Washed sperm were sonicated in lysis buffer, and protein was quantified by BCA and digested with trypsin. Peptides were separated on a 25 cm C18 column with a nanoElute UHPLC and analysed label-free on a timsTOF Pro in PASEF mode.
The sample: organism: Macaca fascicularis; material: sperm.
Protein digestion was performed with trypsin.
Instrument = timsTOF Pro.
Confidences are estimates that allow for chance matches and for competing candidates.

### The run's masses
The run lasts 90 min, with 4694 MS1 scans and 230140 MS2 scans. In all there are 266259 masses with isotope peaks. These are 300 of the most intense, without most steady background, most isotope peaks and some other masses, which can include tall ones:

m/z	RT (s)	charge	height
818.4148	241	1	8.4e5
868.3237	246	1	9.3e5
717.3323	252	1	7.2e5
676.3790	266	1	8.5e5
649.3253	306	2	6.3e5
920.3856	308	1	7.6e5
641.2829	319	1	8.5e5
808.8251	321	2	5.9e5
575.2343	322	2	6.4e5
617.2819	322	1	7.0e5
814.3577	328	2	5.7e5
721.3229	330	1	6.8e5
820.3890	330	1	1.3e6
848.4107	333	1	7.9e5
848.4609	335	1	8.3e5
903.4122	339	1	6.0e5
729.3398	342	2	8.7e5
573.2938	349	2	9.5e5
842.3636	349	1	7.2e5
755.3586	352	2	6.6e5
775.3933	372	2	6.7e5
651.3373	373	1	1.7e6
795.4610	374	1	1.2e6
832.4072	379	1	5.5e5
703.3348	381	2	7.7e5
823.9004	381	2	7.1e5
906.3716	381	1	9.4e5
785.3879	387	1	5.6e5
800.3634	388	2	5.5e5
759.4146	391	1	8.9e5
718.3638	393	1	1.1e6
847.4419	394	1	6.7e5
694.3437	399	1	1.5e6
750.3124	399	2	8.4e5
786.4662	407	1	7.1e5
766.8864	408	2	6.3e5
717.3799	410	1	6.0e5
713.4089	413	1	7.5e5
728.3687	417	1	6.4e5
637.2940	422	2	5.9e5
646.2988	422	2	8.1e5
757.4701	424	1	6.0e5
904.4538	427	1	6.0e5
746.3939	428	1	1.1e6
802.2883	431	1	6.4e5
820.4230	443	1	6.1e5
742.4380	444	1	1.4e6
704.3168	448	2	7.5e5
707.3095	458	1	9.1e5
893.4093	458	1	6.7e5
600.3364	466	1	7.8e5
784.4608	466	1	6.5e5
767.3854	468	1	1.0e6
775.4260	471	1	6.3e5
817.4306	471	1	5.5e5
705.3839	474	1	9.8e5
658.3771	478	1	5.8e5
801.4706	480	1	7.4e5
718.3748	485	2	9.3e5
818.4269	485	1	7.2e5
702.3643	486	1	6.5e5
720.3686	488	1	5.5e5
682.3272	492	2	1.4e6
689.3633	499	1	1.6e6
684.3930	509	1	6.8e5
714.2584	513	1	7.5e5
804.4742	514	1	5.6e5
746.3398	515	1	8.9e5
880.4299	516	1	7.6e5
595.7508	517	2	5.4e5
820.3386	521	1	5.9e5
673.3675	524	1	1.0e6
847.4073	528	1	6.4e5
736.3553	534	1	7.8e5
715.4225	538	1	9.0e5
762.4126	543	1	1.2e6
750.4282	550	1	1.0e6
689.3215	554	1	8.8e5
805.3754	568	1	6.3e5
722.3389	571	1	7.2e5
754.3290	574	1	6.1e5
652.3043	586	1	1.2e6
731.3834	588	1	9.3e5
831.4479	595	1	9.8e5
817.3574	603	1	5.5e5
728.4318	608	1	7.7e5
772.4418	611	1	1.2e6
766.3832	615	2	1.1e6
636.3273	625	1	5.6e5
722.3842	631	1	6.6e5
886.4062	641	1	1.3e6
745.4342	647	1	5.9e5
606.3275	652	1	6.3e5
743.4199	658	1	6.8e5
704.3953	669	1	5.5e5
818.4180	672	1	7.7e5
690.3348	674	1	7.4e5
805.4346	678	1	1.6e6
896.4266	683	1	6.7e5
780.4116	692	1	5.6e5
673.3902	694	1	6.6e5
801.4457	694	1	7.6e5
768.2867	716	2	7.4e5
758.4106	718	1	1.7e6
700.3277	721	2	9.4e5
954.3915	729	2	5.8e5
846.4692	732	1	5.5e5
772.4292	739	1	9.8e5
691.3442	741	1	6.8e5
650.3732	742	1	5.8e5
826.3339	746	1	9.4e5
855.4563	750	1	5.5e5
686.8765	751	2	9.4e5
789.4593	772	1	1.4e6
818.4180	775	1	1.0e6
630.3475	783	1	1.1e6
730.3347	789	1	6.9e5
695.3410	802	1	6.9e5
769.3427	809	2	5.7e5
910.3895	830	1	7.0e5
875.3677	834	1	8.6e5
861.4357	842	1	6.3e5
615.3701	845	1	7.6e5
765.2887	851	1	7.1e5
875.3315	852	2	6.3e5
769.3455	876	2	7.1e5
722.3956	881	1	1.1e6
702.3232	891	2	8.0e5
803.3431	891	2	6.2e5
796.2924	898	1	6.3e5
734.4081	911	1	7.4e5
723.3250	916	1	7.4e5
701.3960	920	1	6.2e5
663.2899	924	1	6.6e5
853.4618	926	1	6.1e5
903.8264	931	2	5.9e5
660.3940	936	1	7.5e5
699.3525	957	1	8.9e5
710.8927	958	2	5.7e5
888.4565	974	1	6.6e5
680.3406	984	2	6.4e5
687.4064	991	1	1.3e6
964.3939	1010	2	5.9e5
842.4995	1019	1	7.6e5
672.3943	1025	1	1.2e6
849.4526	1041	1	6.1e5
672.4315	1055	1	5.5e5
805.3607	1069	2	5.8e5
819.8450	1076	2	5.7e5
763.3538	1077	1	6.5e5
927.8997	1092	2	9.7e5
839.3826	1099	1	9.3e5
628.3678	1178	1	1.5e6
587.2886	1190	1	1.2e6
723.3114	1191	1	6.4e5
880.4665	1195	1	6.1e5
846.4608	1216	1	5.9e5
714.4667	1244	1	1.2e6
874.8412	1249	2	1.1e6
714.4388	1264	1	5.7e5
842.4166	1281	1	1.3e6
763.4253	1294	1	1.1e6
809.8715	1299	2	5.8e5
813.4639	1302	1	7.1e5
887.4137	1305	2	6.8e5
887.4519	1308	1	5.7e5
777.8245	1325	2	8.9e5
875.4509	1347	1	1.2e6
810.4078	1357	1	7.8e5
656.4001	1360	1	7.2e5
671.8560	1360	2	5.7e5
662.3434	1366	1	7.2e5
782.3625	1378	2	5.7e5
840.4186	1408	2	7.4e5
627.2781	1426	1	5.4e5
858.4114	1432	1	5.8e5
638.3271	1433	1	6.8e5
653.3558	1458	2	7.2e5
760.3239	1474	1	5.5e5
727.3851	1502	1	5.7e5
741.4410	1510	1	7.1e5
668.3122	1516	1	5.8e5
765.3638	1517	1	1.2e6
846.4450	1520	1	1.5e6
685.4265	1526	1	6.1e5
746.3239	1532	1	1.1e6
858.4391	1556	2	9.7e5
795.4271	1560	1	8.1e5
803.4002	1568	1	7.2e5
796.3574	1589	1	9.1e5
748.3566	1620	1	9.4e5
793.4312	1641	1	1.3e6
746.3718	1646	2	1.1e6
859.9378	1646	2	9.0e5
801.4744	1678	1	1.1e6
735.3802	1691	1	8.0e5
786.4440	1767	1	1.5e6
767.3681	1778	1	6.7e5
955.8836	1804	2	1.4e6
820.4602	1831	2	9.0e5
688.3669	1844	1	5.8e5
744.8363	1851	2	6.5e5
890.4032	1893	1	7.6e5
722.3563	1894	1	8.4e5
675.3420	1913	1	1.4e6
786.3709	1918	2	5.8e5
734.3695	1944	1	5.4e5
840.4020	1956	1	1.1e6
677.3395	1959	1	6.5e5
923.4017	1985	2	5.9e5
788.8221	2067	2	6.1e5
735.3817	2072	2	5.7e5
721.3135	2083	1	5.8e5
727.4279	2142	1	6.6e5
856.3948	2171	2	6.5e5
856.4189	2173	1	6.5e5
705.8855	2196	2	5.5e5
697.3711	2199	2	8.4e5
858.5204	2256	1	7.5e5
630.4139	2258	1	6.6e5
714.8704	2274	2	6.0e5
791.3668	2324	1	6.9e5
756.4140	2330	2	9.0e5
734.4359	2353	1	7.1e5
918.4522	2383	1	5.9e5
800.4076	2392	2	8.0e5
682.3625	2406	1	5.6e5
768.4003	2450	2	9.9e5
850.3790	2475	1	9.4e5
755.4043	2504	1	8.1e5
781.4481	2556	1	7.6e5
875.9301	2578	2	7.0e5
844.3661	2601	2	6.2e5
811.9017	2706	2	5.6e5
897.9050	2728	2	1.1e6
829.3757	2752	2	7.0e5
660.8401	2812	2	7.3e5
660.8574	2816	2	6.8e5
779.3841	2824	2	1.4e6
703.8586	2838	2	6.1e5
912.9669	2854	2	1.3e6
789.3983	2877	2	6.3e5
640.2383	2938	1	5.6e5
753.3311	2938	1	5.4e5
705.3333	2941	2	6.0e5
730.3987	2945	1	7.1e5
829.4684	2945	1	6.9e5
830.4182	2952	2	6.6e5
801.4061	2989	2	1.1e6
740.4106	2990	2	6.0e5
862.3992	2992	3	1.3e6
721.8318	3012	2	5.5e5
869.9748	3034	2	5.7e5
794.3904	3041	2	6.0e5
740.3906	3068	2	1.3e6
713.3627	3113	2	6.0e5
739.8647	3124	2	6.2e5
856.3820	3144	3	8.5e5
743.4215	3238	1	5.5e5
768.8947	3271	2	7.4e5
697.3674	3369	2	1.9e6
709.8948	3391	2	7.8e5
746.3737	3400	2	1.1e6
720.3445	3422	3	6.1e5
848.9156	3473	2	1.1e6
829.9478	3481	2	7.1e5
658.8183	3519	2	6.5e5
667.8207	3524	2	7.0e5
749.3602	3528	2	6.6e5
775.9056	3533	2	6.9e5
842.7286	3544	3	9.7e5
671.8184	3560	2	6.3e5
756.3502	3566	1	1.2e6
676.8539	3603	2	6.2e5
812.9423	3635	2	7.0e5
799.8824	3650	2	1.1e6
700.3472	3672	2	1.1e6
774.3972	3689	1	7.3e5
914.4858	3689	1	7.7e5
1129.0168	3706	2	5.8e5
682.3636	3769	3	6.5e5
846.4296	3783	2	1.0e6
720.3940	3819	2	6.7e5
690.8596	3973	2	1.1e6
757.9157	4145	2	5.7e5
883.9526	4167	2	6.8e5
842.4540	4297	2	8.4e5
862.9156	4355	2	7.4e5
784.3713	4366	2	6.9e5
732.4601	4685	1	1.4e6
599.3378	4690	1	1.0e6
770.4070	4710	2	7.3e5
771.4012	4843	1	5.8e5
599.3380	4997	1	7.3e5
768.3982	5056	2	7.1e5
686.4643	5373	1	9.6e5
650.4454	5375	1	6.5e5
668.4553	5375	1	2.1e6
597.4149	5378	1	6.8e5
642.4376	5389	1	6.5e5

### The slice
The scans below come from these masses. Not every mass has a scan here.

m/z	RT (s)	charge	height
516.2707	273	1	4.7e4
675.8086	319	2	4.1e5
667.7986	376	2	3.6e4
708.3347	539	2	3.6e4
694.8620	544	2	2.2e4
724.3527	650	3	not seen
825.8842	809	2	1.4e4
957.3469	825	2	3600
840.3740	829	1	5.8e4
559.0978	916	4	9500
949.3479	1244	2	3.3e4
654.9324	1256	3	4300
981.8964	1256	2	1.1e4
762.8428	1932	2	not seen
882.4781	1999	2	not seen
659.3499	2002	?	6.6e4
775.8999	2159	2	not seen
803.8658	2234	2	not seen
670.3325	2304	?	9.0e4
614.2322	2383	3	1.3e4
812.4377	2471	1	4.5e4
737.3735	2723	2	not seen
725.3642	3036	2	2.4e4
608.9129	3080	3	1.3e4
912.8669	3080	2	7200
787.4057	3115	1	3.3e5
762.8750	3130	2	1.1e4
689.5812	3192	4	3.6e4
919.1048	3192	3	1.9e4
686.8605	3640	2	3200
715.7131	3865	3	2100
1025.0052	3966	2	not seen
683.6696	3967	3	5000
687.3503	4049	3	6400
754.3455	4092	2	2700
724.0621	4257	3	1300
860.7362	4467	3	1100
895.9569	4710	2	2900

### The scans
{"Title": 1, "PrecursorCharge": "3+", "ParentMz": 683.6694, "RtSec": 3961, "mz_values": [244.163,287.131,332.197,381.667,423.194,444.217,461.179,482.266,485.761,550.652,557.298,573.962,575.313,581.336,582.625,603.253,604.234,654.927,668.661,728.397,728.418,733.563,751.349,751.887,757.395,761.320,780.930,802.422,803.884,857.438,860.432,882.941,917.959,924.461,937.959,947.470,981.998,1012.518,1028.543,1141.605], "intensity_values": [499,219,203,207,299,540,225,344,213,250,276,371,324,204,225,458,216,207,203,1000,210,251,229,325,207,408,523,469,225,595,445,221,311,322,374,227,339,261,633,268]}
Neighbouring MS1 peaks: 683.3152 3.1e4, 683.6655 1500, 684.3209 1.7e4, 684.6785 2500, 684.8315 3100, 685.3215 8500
Putative IDs:
* SAGAC[Carbamidomethyl]TAAAFLK[Carbamyl]EFVTHPK - low
Ions assigned: 244.163 [y2+], 287.131 [b4+], 482.266 [y4+], 581.336 [y5+], 728.418 [y6+], 761.320 [b9+], 857.438 [y7+], 1028.543 [y8+], 1141.605 [y9+]

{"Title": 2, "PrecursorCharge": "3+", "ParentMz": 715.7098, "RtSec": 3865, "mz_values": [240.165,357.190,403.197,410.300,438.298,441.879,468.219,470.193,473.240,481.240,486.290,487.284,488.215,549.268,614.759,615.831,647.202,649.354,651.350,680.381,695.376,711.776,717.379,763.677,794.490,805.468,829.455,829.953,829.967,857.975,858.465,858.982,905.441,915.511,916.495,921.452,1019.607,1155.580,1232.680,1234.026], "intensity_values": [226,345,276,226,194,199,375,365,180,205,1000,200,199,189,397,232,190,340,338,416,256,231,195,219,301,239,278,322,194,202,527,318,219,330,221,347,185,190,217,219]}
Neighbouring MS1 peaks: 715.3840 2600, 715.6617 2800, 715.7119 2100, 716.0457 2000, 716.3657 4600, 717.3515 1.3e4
Putative IDs:
* GMEIGWLKPVIGSQYPLEK - high
Ions assigned: 357.190 [internal IGW], 486.290 [y4+], 488.215 [b5+], 615.831 [y11++], 649.354 [y5+], 829.455 [y14++], 829.953 [y14++ iso1], 857.975 [y15++], 921.452 [y8+]

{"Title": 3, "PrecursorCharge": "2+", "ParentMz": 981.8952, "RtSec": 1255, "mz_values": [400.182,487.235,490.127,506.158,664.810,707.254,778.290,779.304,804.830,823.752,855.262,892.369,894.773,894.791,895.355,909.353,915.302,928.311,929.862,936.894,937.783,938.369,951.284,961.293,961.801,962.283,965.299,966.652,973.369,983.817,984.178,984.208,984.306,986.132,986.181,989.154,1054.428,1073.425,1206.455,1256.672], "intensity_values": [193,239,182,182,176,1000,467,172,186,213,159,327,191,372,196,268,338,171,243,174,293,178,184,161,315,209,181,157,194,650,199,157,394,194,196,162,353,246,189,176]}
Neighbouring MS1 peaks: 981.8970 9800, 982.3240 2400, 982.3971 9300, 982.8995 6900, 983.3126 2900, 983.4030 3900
Putative IDs:
* PSGDAHQSEYIAPC[Carbamidomethyl]DC[Carbamidomethyl]R - very low
Ions assigned: 707.254 [y5+], 778.290 [y6+], 909.353 [b9+], 1054.428 [y8+]

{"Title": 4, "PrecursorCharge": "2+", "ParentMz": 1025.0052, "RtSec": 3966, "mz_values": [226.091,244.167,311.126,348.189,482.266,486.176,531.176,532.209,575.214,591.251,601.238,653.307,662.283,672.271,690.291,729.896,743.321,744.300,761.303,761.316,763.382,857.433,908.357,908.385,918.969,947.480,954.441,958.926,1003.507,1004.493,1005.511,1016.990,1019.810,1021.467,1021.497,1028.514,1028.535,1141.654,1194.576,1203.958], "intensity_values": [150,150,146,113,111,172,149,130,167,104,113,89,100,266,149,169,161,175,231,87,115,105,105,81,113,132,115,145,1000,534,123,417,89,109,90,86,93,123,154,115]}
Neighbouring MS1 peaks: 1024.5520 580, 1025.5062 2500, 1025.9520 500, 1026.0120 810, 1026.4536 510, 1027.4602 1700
Putative IDs:
* SAGAC[Carbamidomethyl]TAAAFLK[Carbamyl]EFVTHPK - very low
Ions assigned: 244.167 [y2+], 348.189 [internal FVT], 482.266 [y4+], 601.238 [b7-H2O+], 662.283 [a8+], 672.271 [b8-H2O+], 690.291 [b8+], 743.321 [b9-H2O+], 761.316 [b9+], 857.433 [y7+], 908.385 [b10+], 1021.467 [b11+], 1028.535 [y8+], 1141.654 [y9+]

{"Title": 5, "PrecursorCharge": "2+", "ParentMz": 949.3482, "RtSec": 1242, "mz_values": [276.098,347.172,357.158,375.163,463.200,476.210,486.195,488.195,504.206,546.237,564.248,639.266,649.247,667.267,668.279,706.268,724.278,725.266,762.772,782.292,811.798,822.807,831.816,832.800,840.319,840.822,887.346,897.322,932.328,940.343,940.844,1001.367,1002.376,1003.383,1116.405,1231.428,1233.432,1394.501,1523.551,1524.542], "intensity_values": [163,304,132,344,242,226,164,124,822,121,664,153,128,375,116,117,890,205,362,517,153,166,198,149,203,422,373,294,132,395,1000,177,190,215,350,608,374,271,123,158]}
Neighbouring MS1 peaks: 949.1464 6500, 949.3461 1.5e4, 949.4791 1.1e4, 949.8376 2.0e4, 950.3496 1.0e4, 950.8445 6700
Putative IDs:
* SMGVEYDDNYC[Carbamidomethyl]TC[Carbamidomethyl]QR - very high
Ions assigned: 276.098 [b3+], 347.172 [a4+], 357.158 [b4-H2O+], 375.163 [b4+], 463.200 [y3+], 476.210 [a5+], 486.195 [b5-H2O+], 504.206 [b5+], 546.237 [y4-H2O+], 564.248 [y4+], 649.247 [b6-H2O+], 667.267 [b6+], 706.268 [y5-H2O+], 724.278 [y5+], 782.292 [b7+], 811.798 [y12++], 831.816 [y13-NH3++], 840.319 [y13++], 887.346 [y6+], 897.322 [b8+], 940.343 [precursor-H2O++], 940.844 [precursor-NH3++], 1001.367 [y7+], 1002.376 [y7+ iso1], 1003.383 [y7+ iso2], 1116.405 [y8+], 1231.428 [y9+], 1394.501 [y10+], 1523.551 [y11+], 1524.542 [y11+ iso1]

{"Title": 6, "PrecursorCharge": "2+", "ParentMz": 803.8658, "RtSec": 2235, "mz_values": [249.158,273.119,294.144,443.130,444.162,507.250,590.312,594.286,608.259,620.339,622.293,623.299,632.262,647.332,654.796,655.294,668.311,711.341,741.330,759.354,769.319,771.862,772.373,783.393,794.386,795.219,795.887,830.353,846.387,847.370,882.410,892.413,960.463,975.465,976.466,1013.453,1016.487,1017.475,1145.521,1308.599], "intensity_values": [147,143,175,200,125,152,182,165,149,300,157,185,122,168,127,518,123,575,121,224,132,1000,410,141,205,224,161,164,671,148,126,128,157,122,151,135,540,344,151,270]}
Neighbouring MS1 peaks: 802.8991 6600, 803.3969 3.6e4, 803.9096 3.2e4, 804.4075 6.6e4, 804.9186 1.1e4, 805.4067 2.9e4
Putative IDs:
* SGQMVEHLMNSVM[Oxidation]K - moderate
Ions assigned: 273.119 [b3+], 294.144 [y2+], 594.286 [y5+], 632.262 [b6+], 741.330 [a7+], 769.319 [b7+], 771.862 [precursor-CH4SO++], 882.410 [b8+], 975.465 [y8+], 1013.453 [b9+]

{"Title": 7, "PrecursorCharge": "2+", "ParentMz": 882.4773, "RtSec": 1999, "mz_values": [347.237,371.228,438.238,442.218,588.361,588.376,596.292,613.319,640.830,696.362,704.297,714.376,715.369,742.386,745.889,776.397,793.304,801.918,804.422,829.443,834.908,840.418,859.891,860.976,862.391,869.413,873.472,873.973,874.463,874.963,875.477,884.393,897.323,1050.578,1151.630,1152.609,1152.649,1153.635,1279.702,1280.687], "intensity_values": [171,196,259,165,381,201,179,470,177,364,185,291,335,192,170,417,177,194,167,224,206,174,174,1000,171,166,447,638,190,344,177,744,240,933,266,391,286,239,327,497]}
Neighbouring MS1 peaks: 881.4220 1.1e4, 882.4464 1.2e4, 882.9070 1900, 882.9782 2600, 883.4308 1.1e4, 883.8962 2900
Putative IDs:
* IVNSAQTGSFK[Carbamyl]QLTVK - very low
Ions assigned: 588.376 [y5+], 596.292 [b6-NH3+], 613.319 [b6+], 696.362 [b7-H2O+], 714.376 [b7+], 776.397 [y14++], 840.418 [b9-H2O+], 873.472 [precursor-H2O++], 873.973 [precursor-NH3++], 1050.578 [y9+], 1151.630 [y10+], 1279.702 [y11+]

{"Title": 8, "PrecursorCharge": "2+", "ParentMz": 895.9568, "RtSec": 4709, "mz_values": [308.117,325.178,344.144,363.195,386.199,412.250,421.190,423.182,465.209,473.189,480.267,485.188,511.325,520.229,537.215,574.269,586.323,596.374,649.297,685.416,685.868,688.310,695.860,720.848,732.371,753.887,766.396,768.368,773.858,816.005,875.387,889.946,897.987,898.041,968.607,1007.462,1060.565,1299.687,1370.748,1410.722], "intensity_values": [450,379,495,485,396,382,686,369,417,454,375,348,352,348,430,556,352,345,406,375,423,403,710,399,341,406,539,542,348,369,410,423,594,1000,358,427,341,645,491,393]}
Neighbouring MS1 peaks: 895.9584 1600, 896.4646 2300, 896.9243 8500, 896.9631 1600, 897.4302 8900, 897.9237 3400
Putative IDs:
* FIC[Carbamidomethyl]PLTGMWPINTLK - low
Ions assigned: 421.190 [b3+], 685.416 [y6+], 685.868 [y12++], 732.371 [b6+], 1370.748 [y12+]

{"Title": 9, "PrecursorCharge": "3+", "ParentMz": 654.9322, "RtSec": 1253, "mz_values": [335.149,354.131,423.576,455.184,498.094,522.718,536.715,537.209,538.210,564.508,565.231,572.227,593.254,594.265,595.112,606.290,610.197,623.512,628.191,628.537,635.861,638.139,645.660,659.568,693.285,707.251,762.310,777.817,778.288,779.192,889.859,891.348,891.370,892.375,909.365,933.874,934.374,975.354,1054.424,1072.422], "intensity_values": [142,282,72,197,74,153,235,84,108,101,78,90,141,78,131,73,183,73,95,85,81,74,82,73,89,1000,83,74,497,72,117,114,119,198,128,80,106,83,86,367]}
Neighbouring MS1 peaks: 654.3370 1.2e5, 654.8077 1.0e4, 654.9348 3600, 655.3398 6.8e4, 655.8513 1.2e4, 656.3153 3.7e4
Putative IDs:
* PSGDAHQSEYIAPC[Carbamidomethyl]DC[Carbamidomethyl]R - very high
Ions assigned: 335.149 [y2+], 354.131 [y5++], 455.184 [b9++], 536.715 [b10++], 565.231 [b6+], 593.254 [b11++], 610.197 [y4+], 693.285 [b7+], 707.251 [y5+], 762.310 [b8-H2O+], 778.288 [y6+], 889.859 [y15++], 891.348 [b9-H2O+], 891.370 [y7+], 909.365 [b9+], 1054.424 [y8+], 1072.422 [b10+]

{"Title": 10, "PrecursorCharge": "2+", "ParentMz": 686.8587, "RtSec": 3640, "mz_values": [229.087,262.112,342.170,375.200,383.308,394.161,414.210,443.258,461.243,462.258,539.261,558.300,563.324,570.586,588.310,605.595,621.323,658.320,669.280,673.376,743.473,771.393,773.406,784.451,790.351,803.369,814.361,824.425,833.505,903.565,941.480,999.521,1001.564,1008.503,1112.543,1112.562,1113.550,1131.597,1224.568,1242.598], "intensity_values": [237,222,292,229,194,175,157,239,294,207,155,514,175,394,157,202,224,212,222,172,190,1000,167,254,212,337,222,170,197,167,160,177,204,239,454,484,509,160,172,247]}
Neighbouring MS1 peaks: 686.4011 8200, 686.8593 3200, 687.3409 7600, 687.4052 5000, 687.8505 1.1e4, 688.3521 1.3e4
Putative IDs:
* IFNGGILSNYFK - high
Ions assigned: 375.200 [b3+], 414.210 [b4-H2O+], 462.258 [y8-H2O++], 621.323 [y11-H2O++], 658.320 [y5+], 771.393 [y6+], 1112.562 [y10+], 1242.598 [y11-NH3+]

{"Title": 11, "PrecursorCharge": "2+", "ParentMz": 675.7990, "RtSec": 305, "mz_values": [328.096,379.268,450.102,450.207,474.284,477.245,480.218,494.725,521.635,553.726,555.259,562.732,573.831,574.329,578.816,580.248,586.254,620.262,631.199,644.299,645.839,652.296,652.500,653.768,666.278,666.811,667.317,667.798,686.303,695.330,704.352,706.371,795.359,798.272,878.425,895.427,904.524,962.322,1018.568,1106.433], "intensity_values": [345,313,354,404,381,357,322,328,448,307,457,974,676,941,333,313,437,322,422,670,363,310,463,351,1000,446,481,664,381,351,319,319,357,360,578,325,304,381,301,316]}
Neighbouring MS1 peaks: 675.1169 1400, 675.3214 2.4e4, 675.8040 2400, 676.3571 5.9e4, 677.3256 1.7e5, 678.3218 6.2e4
Putative IDs:
* HSTM[Oxidation]IVGC[Carbamidomethyl]TGSGK - high
Ions assigned: 555.259 [y11-NH3++], 586.254 [b5+], 666.278 [y7+], 666.811 [precursor-H2O++], 667.317 [b6-H2O+], 878.425 [y9+]

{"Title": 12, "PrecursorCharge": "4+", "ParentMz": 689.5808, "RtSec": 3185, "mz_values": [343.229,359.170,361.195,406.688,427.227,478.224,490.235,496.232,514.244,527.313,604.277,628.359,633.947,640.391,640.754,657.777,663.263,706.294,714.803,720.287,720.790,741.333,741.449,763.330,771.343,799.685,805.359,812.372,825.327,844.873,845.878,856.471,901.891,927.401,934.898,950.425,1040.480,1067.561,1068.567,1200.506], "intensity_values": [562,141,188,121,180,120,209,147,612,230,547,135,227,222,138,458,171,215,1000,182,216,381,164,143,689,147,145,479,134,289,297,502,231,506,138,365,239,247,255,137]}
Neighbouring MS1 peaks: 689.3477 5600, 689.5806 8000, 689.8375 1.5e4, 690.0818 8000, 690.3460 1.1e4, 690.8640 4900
Putative IDs:
* TKIPSITDPNFINNC[Carbamidomethyl]LDAHNEWR - very high
Ions assigned: 343.229 [b3+], 359.170 [internal PNF], 361.195 [y2+], 406.688 [y6++], 490.235 [y3+], 514.244 [internal PSITD], 527.313 [b5+], 604.277 [y4+], 633.947 [y15+++], 640.391 [b6+], 657.777 [y10++], 706.294 [y11-NH3++], 714.803 [y11++], 741.333 [y5+], 741.449 [b7+], 771.343 [y12++], 812.372 [y6+], 844.873 [y13++], 856.471 [b8+], 901.891 [y14++], 927.401 [y7+], 950.425 [y15++], 1040.480 [y8+], 1067.561 [b10+], 1068.567 [b10+ iso1], 1200.506 [y9+]

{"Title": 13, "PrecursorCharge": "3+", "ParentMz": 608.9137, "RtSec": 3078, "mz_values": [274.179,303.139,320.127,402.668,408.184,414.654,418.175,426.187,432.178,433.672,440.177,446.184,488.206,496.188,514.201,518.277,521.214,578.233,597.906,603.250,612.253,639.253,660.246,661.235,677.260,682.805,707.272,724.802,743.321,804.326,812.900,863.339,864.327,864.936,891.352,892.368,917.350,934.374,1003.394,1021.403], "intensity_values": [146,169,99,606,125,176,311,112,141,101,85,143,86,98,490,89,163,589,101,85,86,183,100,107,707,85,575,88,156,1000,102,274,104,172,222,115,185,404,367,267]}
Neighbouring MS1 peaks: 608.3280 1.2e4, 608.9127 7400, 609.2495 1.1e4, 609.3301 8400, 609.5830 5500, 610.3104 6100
Putative IDs:
* DNFHYWASPEGSMHF - very high
Ions assigned: 303.139 [y2+], 402.668 [y7++], 432.178 [b6++], 446.184 [y8++], 496.188 [b4-H2O+], 514.201 [b4+], 521.214 [y4+], 578.233 [y5+], 639.253 [internal PEGSMH], 660.246 [b5-NH3+], 677.260 [b5+], 707.272 [y6+], 724.802 [y12++], 804.326 [y7+], 863.339 [b6+], 891.352 [y8+], 917.350 [b7-NH3+], 934.374 [b7+], 1003.394 [b8-H2O+], 1021.403 [b8+]

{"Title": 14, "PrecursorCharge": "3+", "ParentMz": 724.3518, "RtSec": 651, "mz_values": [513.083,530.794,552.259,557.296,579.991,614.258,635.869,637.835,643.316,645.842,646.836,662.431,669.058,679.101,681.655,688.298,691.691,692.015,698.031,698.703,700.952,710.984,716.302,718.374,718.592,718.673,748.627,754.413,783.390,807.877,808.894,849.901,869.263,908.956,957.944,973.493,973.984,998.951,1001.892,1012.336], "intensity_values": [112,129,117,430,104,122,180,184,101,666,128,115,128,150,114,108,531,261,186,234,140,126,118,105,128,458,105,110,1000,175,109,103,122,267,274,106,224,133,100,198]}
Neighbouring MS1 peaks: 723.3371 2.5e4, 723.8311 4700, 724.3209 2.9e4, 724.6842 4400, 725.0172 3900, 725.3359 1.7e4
Putative IDs: unknown

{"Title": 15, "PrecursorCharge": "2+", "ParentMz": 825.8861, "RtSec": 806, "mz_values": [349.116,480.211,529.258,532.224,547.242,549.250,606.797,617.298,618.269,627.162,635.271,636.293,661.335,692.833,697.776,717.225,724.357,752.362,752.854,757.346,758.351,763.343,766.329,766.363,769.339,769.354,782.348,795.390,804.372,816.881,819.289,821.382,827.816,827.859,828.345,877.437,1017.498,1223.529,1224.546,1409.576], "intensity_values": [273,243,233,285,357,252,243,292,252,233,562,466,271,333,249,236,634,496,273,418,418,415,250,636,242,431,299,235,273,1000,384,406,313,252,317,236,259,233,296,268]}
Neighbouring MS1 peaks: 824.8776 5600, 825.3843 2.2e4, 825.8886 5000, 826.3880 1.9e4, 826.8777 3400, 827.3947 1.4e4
Putative IDs:
* LKGETMDLQHGSSFT - very high
Ions assigned: 480.211 [y5-H2O+], 635.271 [y6+], 692.833 [b13++], 757.346 [b7-H2O+], 758.351 [b7-NH3+], 763.343 [y7+], 766.363 [b14++], 769.354 [y14++], 816.881 [precursor-H2O++], 1223.529 [y11+], 1409.576 [y13+]

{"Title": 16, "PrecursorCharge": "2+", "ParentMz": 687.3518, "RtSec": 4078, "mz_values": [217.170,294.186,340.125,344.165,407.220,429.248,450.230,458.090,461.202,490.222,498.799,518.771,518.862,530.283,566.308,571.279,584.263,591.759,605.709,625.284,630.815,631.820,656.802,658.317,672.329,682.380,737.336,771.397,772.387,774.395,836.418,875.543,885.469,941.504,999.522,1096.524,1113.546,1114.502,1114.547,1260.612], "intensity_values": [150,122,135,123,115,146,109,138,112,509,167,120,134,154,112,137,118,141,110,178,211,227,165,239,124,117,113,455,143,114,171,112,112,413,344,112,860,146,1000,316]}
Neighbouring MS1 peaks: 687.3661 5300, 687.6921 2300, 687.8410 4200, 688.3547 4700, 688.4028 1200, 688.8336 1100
Putative IDs:
* IFN[Deamidated]GGILSNYFK - low
Ions assigned: 294.186 [y2+], 490.222 [b5+], 571.279 [y4+], 630.815 [y11++], 658.317 [y5+], 771.397 [y6+], 941.504 [y8+], 1096.524 [y10-NH3+], 1113.546 [y10+], 1114.547 [y10+ iso1], 1260.612 [y11+]

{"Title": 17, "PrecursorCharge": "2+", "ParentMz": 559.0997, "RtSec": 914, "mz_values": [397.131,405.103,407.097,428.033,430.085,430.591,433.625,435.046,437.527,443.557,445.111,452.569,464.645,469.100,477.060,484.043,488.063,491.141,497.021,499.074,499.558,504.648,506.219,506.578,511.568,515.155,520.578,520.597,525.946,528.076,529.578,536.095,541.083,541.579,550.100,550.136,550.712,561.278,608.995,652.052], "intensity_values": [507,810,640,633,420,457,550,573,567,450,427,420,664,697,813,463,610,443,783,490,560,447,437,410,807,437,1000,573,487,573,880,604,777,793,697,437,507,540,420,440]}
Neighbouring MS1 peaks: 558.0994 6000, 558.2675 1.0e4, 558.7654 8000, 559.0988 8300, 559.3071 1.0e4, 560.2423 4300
Putative IDs: no peptide assigned

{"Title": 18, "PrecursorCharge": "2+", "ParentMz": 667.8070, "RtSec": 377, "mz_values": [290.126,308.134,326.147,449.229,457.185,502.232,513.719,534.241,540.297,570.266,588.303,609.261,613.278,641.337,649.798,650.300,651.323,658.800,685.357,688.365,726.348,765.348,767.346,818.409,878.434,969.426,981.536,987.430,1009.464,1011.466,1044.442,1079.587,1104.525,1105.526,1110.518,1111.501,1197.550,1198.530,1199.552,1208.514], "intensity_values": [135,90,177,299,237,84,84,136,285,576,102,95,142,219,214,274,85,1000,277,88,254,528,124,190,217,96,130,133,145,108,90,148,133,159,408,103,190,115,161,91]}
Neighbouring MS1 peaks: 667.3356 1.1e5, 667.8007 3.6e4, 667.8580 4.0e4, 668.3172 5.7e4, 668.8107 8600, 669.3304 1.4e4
Putative IDs:
* HSTMIVGC[Carbamidomethyl]TGSGK - very high
Ions assigned: 308.134 [b3-H2O+], 326.147 [b3+], 449.229 [y5+], 457.185 [b4+], 513.719 [b10-H2O++], 570.266 [b5+], 609.261 [y6+], 651.323 [b6-H2O+], 658.800 [precursor-H2O++], 726.348 [b7+], 765.348 [y8+], 878.434 [y9+], 969.426 [b9-H2O+], 987.430 [b9+], 1009.464 [y10+], 1044.442 [b10+], 1110.518 [y11+], 1197.550 [y12+]

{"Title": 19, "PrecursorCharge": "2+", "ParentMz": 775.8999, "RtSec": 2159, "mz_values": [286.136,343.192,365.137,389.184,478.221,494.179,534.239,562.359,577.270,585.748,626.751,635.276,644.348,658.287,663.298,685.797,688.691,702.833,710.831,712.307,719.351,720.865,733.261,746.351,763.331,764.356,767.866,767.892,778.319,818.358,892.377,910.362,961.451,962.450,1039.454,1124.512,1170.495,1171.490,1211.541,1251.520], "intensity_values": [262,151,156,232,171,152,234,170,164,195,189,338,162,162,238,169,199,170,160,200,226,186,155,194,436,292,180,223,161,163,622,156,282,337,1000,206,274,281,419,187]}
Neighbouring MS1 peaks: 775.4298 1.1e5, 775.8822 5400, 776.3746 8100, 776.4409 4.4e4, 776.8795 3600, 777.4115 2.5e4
Putative IDs:
* ILLSYGANIESENK - high
Ions assigned: 719.351 [y6+], 961.451 [y9+], 962.450 [y9+ iso1], 1124.512 [y10+], 1211.541 [y11+]

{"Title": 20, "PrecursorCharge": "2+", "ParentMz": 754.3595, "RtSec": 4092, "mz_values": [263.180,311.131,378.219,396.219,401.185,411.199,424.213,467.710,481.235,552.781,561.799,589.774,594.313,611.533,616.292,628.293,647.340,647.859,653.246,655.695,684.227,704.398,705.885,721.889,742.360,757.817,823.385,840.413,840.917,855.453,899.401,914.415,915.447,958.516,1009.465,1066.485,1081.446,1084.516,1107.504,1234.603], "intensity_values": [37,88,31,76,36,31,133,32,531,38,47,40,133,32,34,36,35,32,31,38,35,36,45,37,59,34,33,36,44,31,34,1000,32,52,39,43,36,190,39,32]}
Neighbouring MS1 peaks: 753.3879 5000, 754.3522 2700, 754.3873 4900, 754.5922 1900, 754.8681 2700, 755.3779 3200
Putative IDs:
* [Gln->pyro-Glu]-QGAAIGIPYFTAC[Carbamidomethyl]R - moderate
* [Gln->pyro-Glu]-QGAALGIPYFTAC[Carbamidomethyl]R - very low
These differ only by I and L, which have the same mass.
Ions assigned, taking the likeliest candidate: 311.131 [b4+], 396.219 [a5+], 424.213 [b5+], 481.235 [b6+], 594.313 [b7+], 914.415 [y7+], 1009.465 [y8-H2O+], 1066.485 [y9-H2O+], 1084.516 [y9+]

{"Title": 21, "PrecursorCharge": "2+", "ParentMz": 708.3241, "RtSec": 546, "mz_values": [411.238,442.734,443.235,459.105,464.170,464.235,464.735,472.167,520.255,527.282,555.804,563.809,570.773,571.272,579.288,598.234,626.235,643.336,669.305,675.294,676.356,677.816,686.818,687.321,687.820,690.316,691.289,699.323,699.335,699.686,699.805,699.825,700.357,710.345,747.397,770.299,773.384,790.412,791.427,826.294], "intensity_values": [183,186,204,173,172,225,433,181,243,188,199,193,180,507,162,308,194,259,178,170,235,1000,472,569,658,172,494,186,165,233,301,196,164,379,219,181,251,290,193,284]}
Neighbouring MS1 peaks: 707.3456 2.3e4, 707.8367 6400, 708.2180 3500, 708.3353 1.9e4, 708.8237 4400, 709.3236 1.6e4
Putative IDs: no confident match

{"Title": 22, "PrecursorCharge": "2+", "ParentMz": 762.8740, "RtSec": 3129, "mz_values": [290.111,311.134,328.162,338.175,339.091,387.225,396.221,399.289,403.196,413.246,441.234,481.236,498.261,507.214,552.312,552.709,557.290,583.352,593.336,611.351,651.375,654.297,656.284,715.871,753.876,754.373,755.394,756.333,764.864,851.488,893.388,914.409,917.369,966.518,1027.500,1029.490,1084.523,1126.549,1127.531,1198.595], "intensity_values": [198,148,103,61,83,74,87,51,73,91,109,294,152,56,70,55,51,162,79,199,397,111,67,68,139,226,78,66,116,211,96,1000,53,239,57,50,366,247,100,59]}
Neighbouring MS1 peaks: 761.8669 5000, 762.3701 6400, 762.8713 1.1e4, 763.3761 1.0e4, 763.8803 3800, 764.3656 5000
Putative IDs:
* QGAAIGIPYFTAC[Carbamidomethyl]R - moderate
* QGAALGIPYFTAC[Carbamidomethyl]R - very low
These differ only by I and L, which have the same mass.
Ions assigned, taking the likeliest candidate: 311.134 [b4-NH3+], 328.162 [b4+], 481.236 [b6-NH3+], 498.261 [b6+], 583.352 [a7+], 593.336 [b7-H2O+], 611.351 [b7+], 654.297 [y5+], 753.876 [precursor-H2O++], 754.373 [precursor-NH3++], 914.409 [y7+], 1027.500 [y8+], 1084.523 [y9+]

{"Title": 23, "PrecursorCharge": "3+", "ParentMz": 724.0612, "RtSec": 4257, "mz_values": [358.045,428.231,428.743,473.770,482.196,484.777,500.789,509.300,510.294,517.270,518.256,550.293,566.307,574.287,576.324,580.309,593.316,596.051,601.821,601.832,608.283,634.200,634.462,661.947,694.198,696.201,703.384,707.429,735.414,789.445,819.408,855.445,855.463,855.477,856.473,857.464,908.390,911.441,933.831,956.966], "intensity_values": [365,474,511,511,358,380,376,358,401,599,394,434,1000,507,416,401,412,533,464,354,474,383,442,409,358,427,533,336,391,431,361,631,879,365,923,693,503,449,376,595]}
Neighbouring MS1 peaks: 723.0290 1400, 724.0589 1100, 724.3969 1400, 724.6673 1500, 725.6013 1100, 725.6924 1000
Putative IDs:
* AHPQGLVLVTDAIPALGLGN[Deamidated]GR - low
Ions assigned: 428.231 [y9++], 484.777 [y10++], 517.270 [y5+], 566.307 [b11++], 574.287 [y6+], 593.316 [b12-NH3++], 601.832 [b12++], 703.384 [b7+], 855.463 [y9+], 856.473 [y9+ iso1]

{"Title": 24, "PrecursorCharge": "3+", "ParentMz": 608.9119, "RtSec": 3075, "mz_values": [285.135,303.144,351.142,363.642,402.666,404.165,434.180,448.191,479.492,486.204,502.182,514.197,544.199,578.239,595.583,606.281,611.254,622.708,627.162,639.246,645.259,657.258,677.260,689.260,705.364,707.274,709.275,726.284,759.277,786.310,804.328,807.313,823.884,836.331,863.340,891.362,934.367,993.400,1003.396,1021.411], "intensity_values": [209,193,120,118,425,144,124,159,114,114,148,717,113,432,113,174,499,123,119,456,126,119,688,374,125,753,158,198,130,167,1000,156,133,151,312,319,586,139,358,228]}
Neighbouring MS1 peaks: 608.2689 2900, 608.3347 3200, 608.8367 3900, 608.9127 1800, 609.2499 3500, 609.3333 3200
The same precursor as scan 13 and at about the same time. The peaks in common include scan 13's b7+, b8+, y2+, y5+, y6+, y7+, y7++ and y8+.
Putative IDs:
* DNFHYWASPEGSMHF - very high
Ions assigned: 285.135 [y2-H2O+], 303.144 [y2+], 402.666 [y7++], 434.180 [y3+], 448.191 [internal FHY], 486.204 [a4+], 514.197 [b4+], 578.239 [y5+], 639.246 [internal PEGSMH], 677.260 [b5+], 689.260 [y6-H2O+], 707.274 [y6+], 786.310 [y7-H2O+], 804.328 [y7+], 863.340 [b6+], 891.362 [y8+], 934.367 [b7+], 1003.396 [b8-H2O+], 1021.411 [b8+]

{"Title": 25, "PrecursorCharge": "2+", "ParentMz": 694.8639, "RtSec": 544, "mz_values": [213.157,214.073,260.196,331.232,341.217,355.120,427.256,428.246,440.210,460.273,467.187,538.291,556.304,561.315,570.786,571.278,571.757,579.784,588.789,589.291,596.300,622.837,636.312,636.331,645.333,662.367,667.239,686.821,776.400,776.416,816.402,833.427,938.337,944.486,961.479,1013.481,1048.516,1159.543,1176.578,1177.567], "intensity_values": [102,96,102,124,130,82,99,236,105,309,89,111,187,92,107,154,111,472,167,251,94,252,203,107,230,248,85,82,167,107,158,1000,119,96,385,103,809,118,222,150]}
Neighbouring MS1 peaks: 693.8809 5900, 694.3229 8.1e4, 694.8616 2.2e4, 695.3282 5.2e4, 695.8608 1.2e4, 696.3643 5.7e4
Putative IDs:
* VLQSQGNTTEAIK - very high
Ions assigned: 213.157 [b2+], 260.196 [y2+], 331.232 [y3+], 341.217 [b3+], 428.246 [b4+], 460.273 [y4+], 538.291 [b5-H2O+], 556.304 [b5+], 561.315 [y5+], 579.784 [y11-H2O++], 588.789 [y11++], 596.300 [b6-NH3+], 636.331 [y12-H2O++], 645.333 [y12++], 662.367 [y6+], 776.416 [y7+], 816.402 [y8-NH3+], 833.427 [y8+], 961.479 [y9+], 1048.516 [y10+], 1159.543 [y11-NH3+], 1176.578 [y11+]

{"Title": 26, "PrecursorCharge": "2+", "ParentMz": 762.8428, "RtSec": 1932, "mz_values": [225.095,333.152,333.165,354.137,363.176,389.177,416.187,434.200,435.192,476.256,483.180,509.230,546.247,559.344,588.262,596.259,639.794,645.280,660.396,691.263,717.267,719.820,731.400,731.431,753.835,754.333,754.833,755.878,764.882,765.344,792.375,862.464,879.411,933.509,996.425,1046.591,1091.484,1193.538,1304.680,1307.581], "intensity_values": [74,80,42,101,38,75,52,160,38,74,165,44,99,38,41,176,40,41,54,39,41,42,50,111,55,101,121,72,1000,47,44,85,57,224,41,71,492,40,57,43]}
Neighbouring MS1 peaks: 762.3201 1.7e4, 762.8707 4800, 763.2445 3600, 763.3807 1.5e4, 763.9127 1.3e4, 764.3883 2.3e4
Putative IDs:
* FANTPDSGC[Carbamidomethyl]VLGMR - high
Ions assigned: 333.152 [b3+], 363.176 [y3+], 416.187 [b4-H2O+], 434.200 [b4+], 476.256 [y4+], 546.247 [y10++], 588.262 [y11-NH3++], 645.280 [y12-NH3++], 753.835 [precursor-H2O++], 754.333 [precursor-NH3++], 754.833 [precursor-NH3++ iso1], 792.375 [y7+], 879.411 [y8+], 1091.484 [y10+]

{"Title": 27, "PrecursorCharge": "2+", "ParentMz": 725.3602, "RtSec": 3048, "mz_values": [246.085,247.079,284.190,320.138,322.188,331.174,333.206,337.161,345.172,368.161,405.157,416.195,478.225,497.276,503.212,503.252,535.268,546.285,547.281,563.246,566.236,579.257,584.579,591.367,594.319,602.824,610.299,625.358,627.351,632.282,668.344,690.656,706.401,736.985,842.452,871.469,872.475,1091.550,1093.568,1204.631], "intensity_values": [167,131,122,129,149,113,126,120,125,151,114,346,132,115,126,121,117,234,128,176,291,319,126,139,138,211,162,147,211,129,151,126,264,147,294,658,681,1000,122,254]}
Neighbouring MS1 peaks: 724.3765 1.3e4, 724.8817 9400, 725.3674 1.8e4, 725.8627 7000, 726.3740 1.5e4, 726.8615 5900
Putative IDs:
* NMLGYFPTTIHR - very high
Ions assigned: 246.085 [b2+], 331.174 [a3+], 368.161 [internal GYF], 416.195 [b4+], 546.285 [y9++], 579.257 [b5+], 594.319 [y10-NH3++], 602.824 [y10++], 627.351 [y5+], 668.344 [y11++], 706.401 [y6-H2O+], 871.469 [y7+], 872.475 [y7+ iso1], 1091.550 [y9+], 1204.631 [y10+]

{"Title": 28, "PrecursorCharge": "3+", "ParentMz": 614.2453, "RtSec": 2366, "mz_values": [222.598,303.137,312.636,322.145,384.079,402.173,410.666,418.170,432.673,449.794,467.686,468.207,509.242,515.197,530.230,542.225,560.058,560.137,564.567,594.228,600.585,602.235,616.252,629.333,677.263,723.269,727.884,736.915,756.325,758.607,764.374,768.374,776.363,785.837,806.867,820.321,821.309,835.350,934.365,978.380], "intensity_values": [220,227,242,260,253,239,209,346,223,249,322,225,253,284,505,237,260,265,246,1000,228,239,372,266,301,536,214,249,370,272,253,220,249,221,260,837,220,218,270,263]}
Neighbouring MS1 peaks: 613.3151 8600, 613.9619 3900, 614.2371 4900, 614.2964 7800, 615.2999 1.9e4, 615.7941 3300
Compared with scan 13, the neutral mass is about 15.99 Da heavier. Shared peaks include that scan's b5+ and b7+. Shifted by that mass, divided by the ion's charge: that scan's y5+ to 594.228, y6+ to 723.269, y7+ to 820.321, y7++ to 410.666.
Putative IDs:
* DNFHYWASPEGSM[Oxidation]HF - high
Ions assigned: 410.666 [y7++], 467.686 [b7++], 530.230 [y5-CH4SO+], 594.228 [y5+], 677.263 [b5+], 723.269 [y6+], 756.325 [y7-CH4SO+], 820.321 [y7+], 934.365 [b7+], 978.380 [y9+]

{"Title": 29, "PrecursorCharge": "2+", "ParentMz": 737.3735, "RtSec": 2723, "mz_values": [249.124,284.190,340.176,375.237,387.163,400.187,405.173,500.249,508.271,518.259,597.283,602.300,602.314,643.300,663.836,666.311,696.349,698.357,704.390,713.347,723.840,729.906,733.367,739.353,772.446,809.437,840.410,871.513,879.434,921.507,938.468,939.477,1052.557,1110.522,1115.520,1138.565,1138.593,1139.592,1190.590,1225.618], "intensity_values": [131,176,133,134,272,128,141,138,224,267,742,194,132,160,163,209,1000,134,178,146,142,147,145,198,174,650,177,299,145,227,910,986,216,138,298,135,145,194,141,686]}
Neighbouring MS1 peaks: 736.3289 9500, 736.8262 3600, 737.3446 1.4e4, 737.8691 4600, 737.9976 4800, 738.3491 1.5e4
Putative IDs:
* FTSSLELVSYAEK - very high
Ions assigned: 249.124 [b2+], 405.173 [b4-H2O+], 518.259 [b5-H2O+], 597.283 [y5+], 663.836 [y12++], 696.349 [y6+], 809.437 [y7+], 938.468 [y8+], 939.477 [y8+ iso1], 1138.593 [y10+], 1139.592 [y10+ iso1], 1225.618 [y11+]

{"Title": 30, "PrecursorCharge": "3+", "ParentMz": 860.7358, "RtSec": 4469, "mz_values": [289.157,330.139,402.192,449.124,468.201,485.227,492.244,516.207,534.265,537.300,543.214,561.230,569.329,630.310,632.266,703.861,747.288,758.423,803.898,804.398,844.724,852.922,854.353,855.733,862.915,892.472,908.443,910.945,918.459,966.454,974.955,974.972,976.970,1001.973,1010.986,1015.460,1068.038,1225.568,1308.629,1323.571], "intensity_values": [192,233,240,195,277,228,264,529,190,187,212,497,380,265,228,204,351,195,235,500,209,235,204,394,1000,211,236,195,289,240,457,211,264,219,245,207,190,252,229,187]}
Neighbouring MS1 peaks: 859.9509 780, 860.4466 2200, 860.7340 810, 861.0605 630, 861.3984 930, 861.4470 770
Putative IDs:
* MSDNLADEVYALGAFDGLHTVEGR - low
Ions assigned: 492.244 [y9++], 543.214 [b5-H2O+], 561.230 [b5+], 632.266 [b6+], 747.288 [b7+], 852.922 [y16++], 908.443 [y17-H2O++], 966.454 [y9-NH3+], 974.972 [y18++], 1001.973 [y19-NH3++]

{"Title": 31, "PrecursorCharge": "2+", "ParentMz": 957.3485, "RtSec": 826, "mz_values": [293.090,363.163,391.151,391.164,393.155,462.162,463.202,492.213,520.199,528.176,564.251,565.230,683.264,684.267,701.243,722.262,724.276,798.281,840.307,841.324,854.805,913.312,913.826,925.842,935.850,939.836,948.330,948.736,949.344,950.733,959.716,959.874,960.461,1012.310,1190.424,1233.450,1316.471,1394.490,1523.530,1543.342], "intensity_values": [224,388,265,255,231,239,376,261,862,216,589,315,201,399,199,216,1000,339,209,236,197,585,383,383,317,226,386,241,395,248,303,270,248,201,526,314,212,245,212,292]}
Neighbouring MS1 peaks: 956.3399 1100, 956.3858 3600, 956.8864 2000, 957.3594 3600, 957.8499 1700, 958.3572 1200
Against scan 5, this peptide measures about 16.00 Da heavier. The peaks in common include scan 5's y3+, y4+, y5+, y10+, y11+ and y13++. Moved by the same mass: that scan's b4+ to 391.164, b5+ to 520.199, b6+ to 683.264, b7+ to 798.281, b8+ to 913.312.
Putative IDs:
* SM[Oxidation]GVEYDDNYC[Carbamidomethyl]TC[Carbamidomethyl]QR - very high
Ions assigned: 363.163 [a4+], 391.164 [b4+], 463.202 [y3+], 520.199 [b5+], 564.251 [y4+], 683.264 [b6+], 724.276 [y5+], 798.281 [b7+], 840.307 [y13++], 913.312 [b8+], 913.826 [y14++], 1190.424 [b10+], 1394.490 [y10+], 1523.530 [y11+]

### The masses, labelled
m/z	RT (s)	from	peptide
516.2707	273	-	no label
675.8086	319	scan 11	HSTM[Oxidation]IVGC[Carbamidomethyl]TGSGK
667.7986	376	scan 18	HSTMIVGC[Carbamidomethyl]TGSGK
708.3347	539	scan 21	no label
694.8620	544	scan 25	VLQSQGNTTEAIK
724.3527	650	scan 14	no label
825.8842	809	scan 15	LKGETMDLQHGSSFT
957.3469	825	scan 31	SM[Oxidation]GVEYDDNYC[Carbamidomethyl]TC[Carbamidomethyl]QR
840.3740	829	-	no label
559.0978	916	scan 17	no label
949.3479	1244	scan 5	SMGVEYDDNYC[Carbamidomethyl]TC[Carbamidomethyl]QR
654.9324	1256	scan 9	PSGDAHQSEYIAPC[Carbamidomethyl]DC[Carbamidomethyl]R
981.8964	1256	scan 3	PSGDAHQSEYIAPC[Carbamidomethyl]DC[Carbamidomethyl]R (only a guess)
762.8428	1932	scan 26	FANTPDSGC[Carbamidomethyl]VLGMR
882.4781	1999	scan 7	IVNSAQTGSFK[Carbamyl]QLTVK (only a guess)
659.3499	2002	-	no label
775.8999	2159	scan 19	ILLSYGANIESENK
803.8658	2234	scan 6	SGQMVEHLMNSVM[Oxidation]K (uncertain)
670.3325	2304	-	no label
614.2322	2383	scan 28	DNFHYWASPEGSM[Oxidation]HF
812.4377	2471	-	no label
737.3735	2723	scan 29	FTSSLELVSYAEK
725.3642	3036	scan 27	NMLGYFPTTIHR
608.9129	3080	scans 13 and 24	DNFHYWASPEGSMHF
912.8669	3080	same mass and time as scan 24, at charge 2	DNFHYWASPEGSMHF
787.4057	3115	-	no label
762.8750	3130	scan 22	QGAAIGIPYFTAC[Carbamidomethyl]R (I or L uncertain)
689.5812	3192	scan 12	TKIPSITDPNFINNC[Carbamidomethyl]LDAHNEWR
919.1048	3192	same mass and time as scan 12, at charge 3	TKIPSITDPNFINNC[Carbamidomethyl]LDAHNEWR
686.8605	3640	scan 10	IFNGGILSNYFK
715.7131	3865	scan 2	GMEIGWLKPVIGSQYPLEK
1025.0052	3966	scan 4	SAGAC[Carbamidomethyl]TAAAFLK[Carbamyl]EFVTHPK (only a guess)
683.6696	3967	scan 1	SAGAC[Carbamidomethyl]TAAAFLK[Carbamyl]EFVTHPK (only a guess)
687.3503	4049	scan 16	IFN[Deamidated]GGILSNYFK (only a guess)
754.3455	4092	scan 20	[Gln->pyro-Glu]-QGAAIGIPYFTAC[Carbamidomethyl]R (I or L uncertain)
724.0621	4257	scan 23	AHPQGLVLVTDAIPALGLGN[Deamidated]GR (only a guess)
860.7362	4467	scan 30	MSDNLADEVYALGAFDGLHTVEGR (uncertain)
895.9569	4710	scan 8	FIC[Carbamidomethyl]PLTGMWPINTLK (only a guess)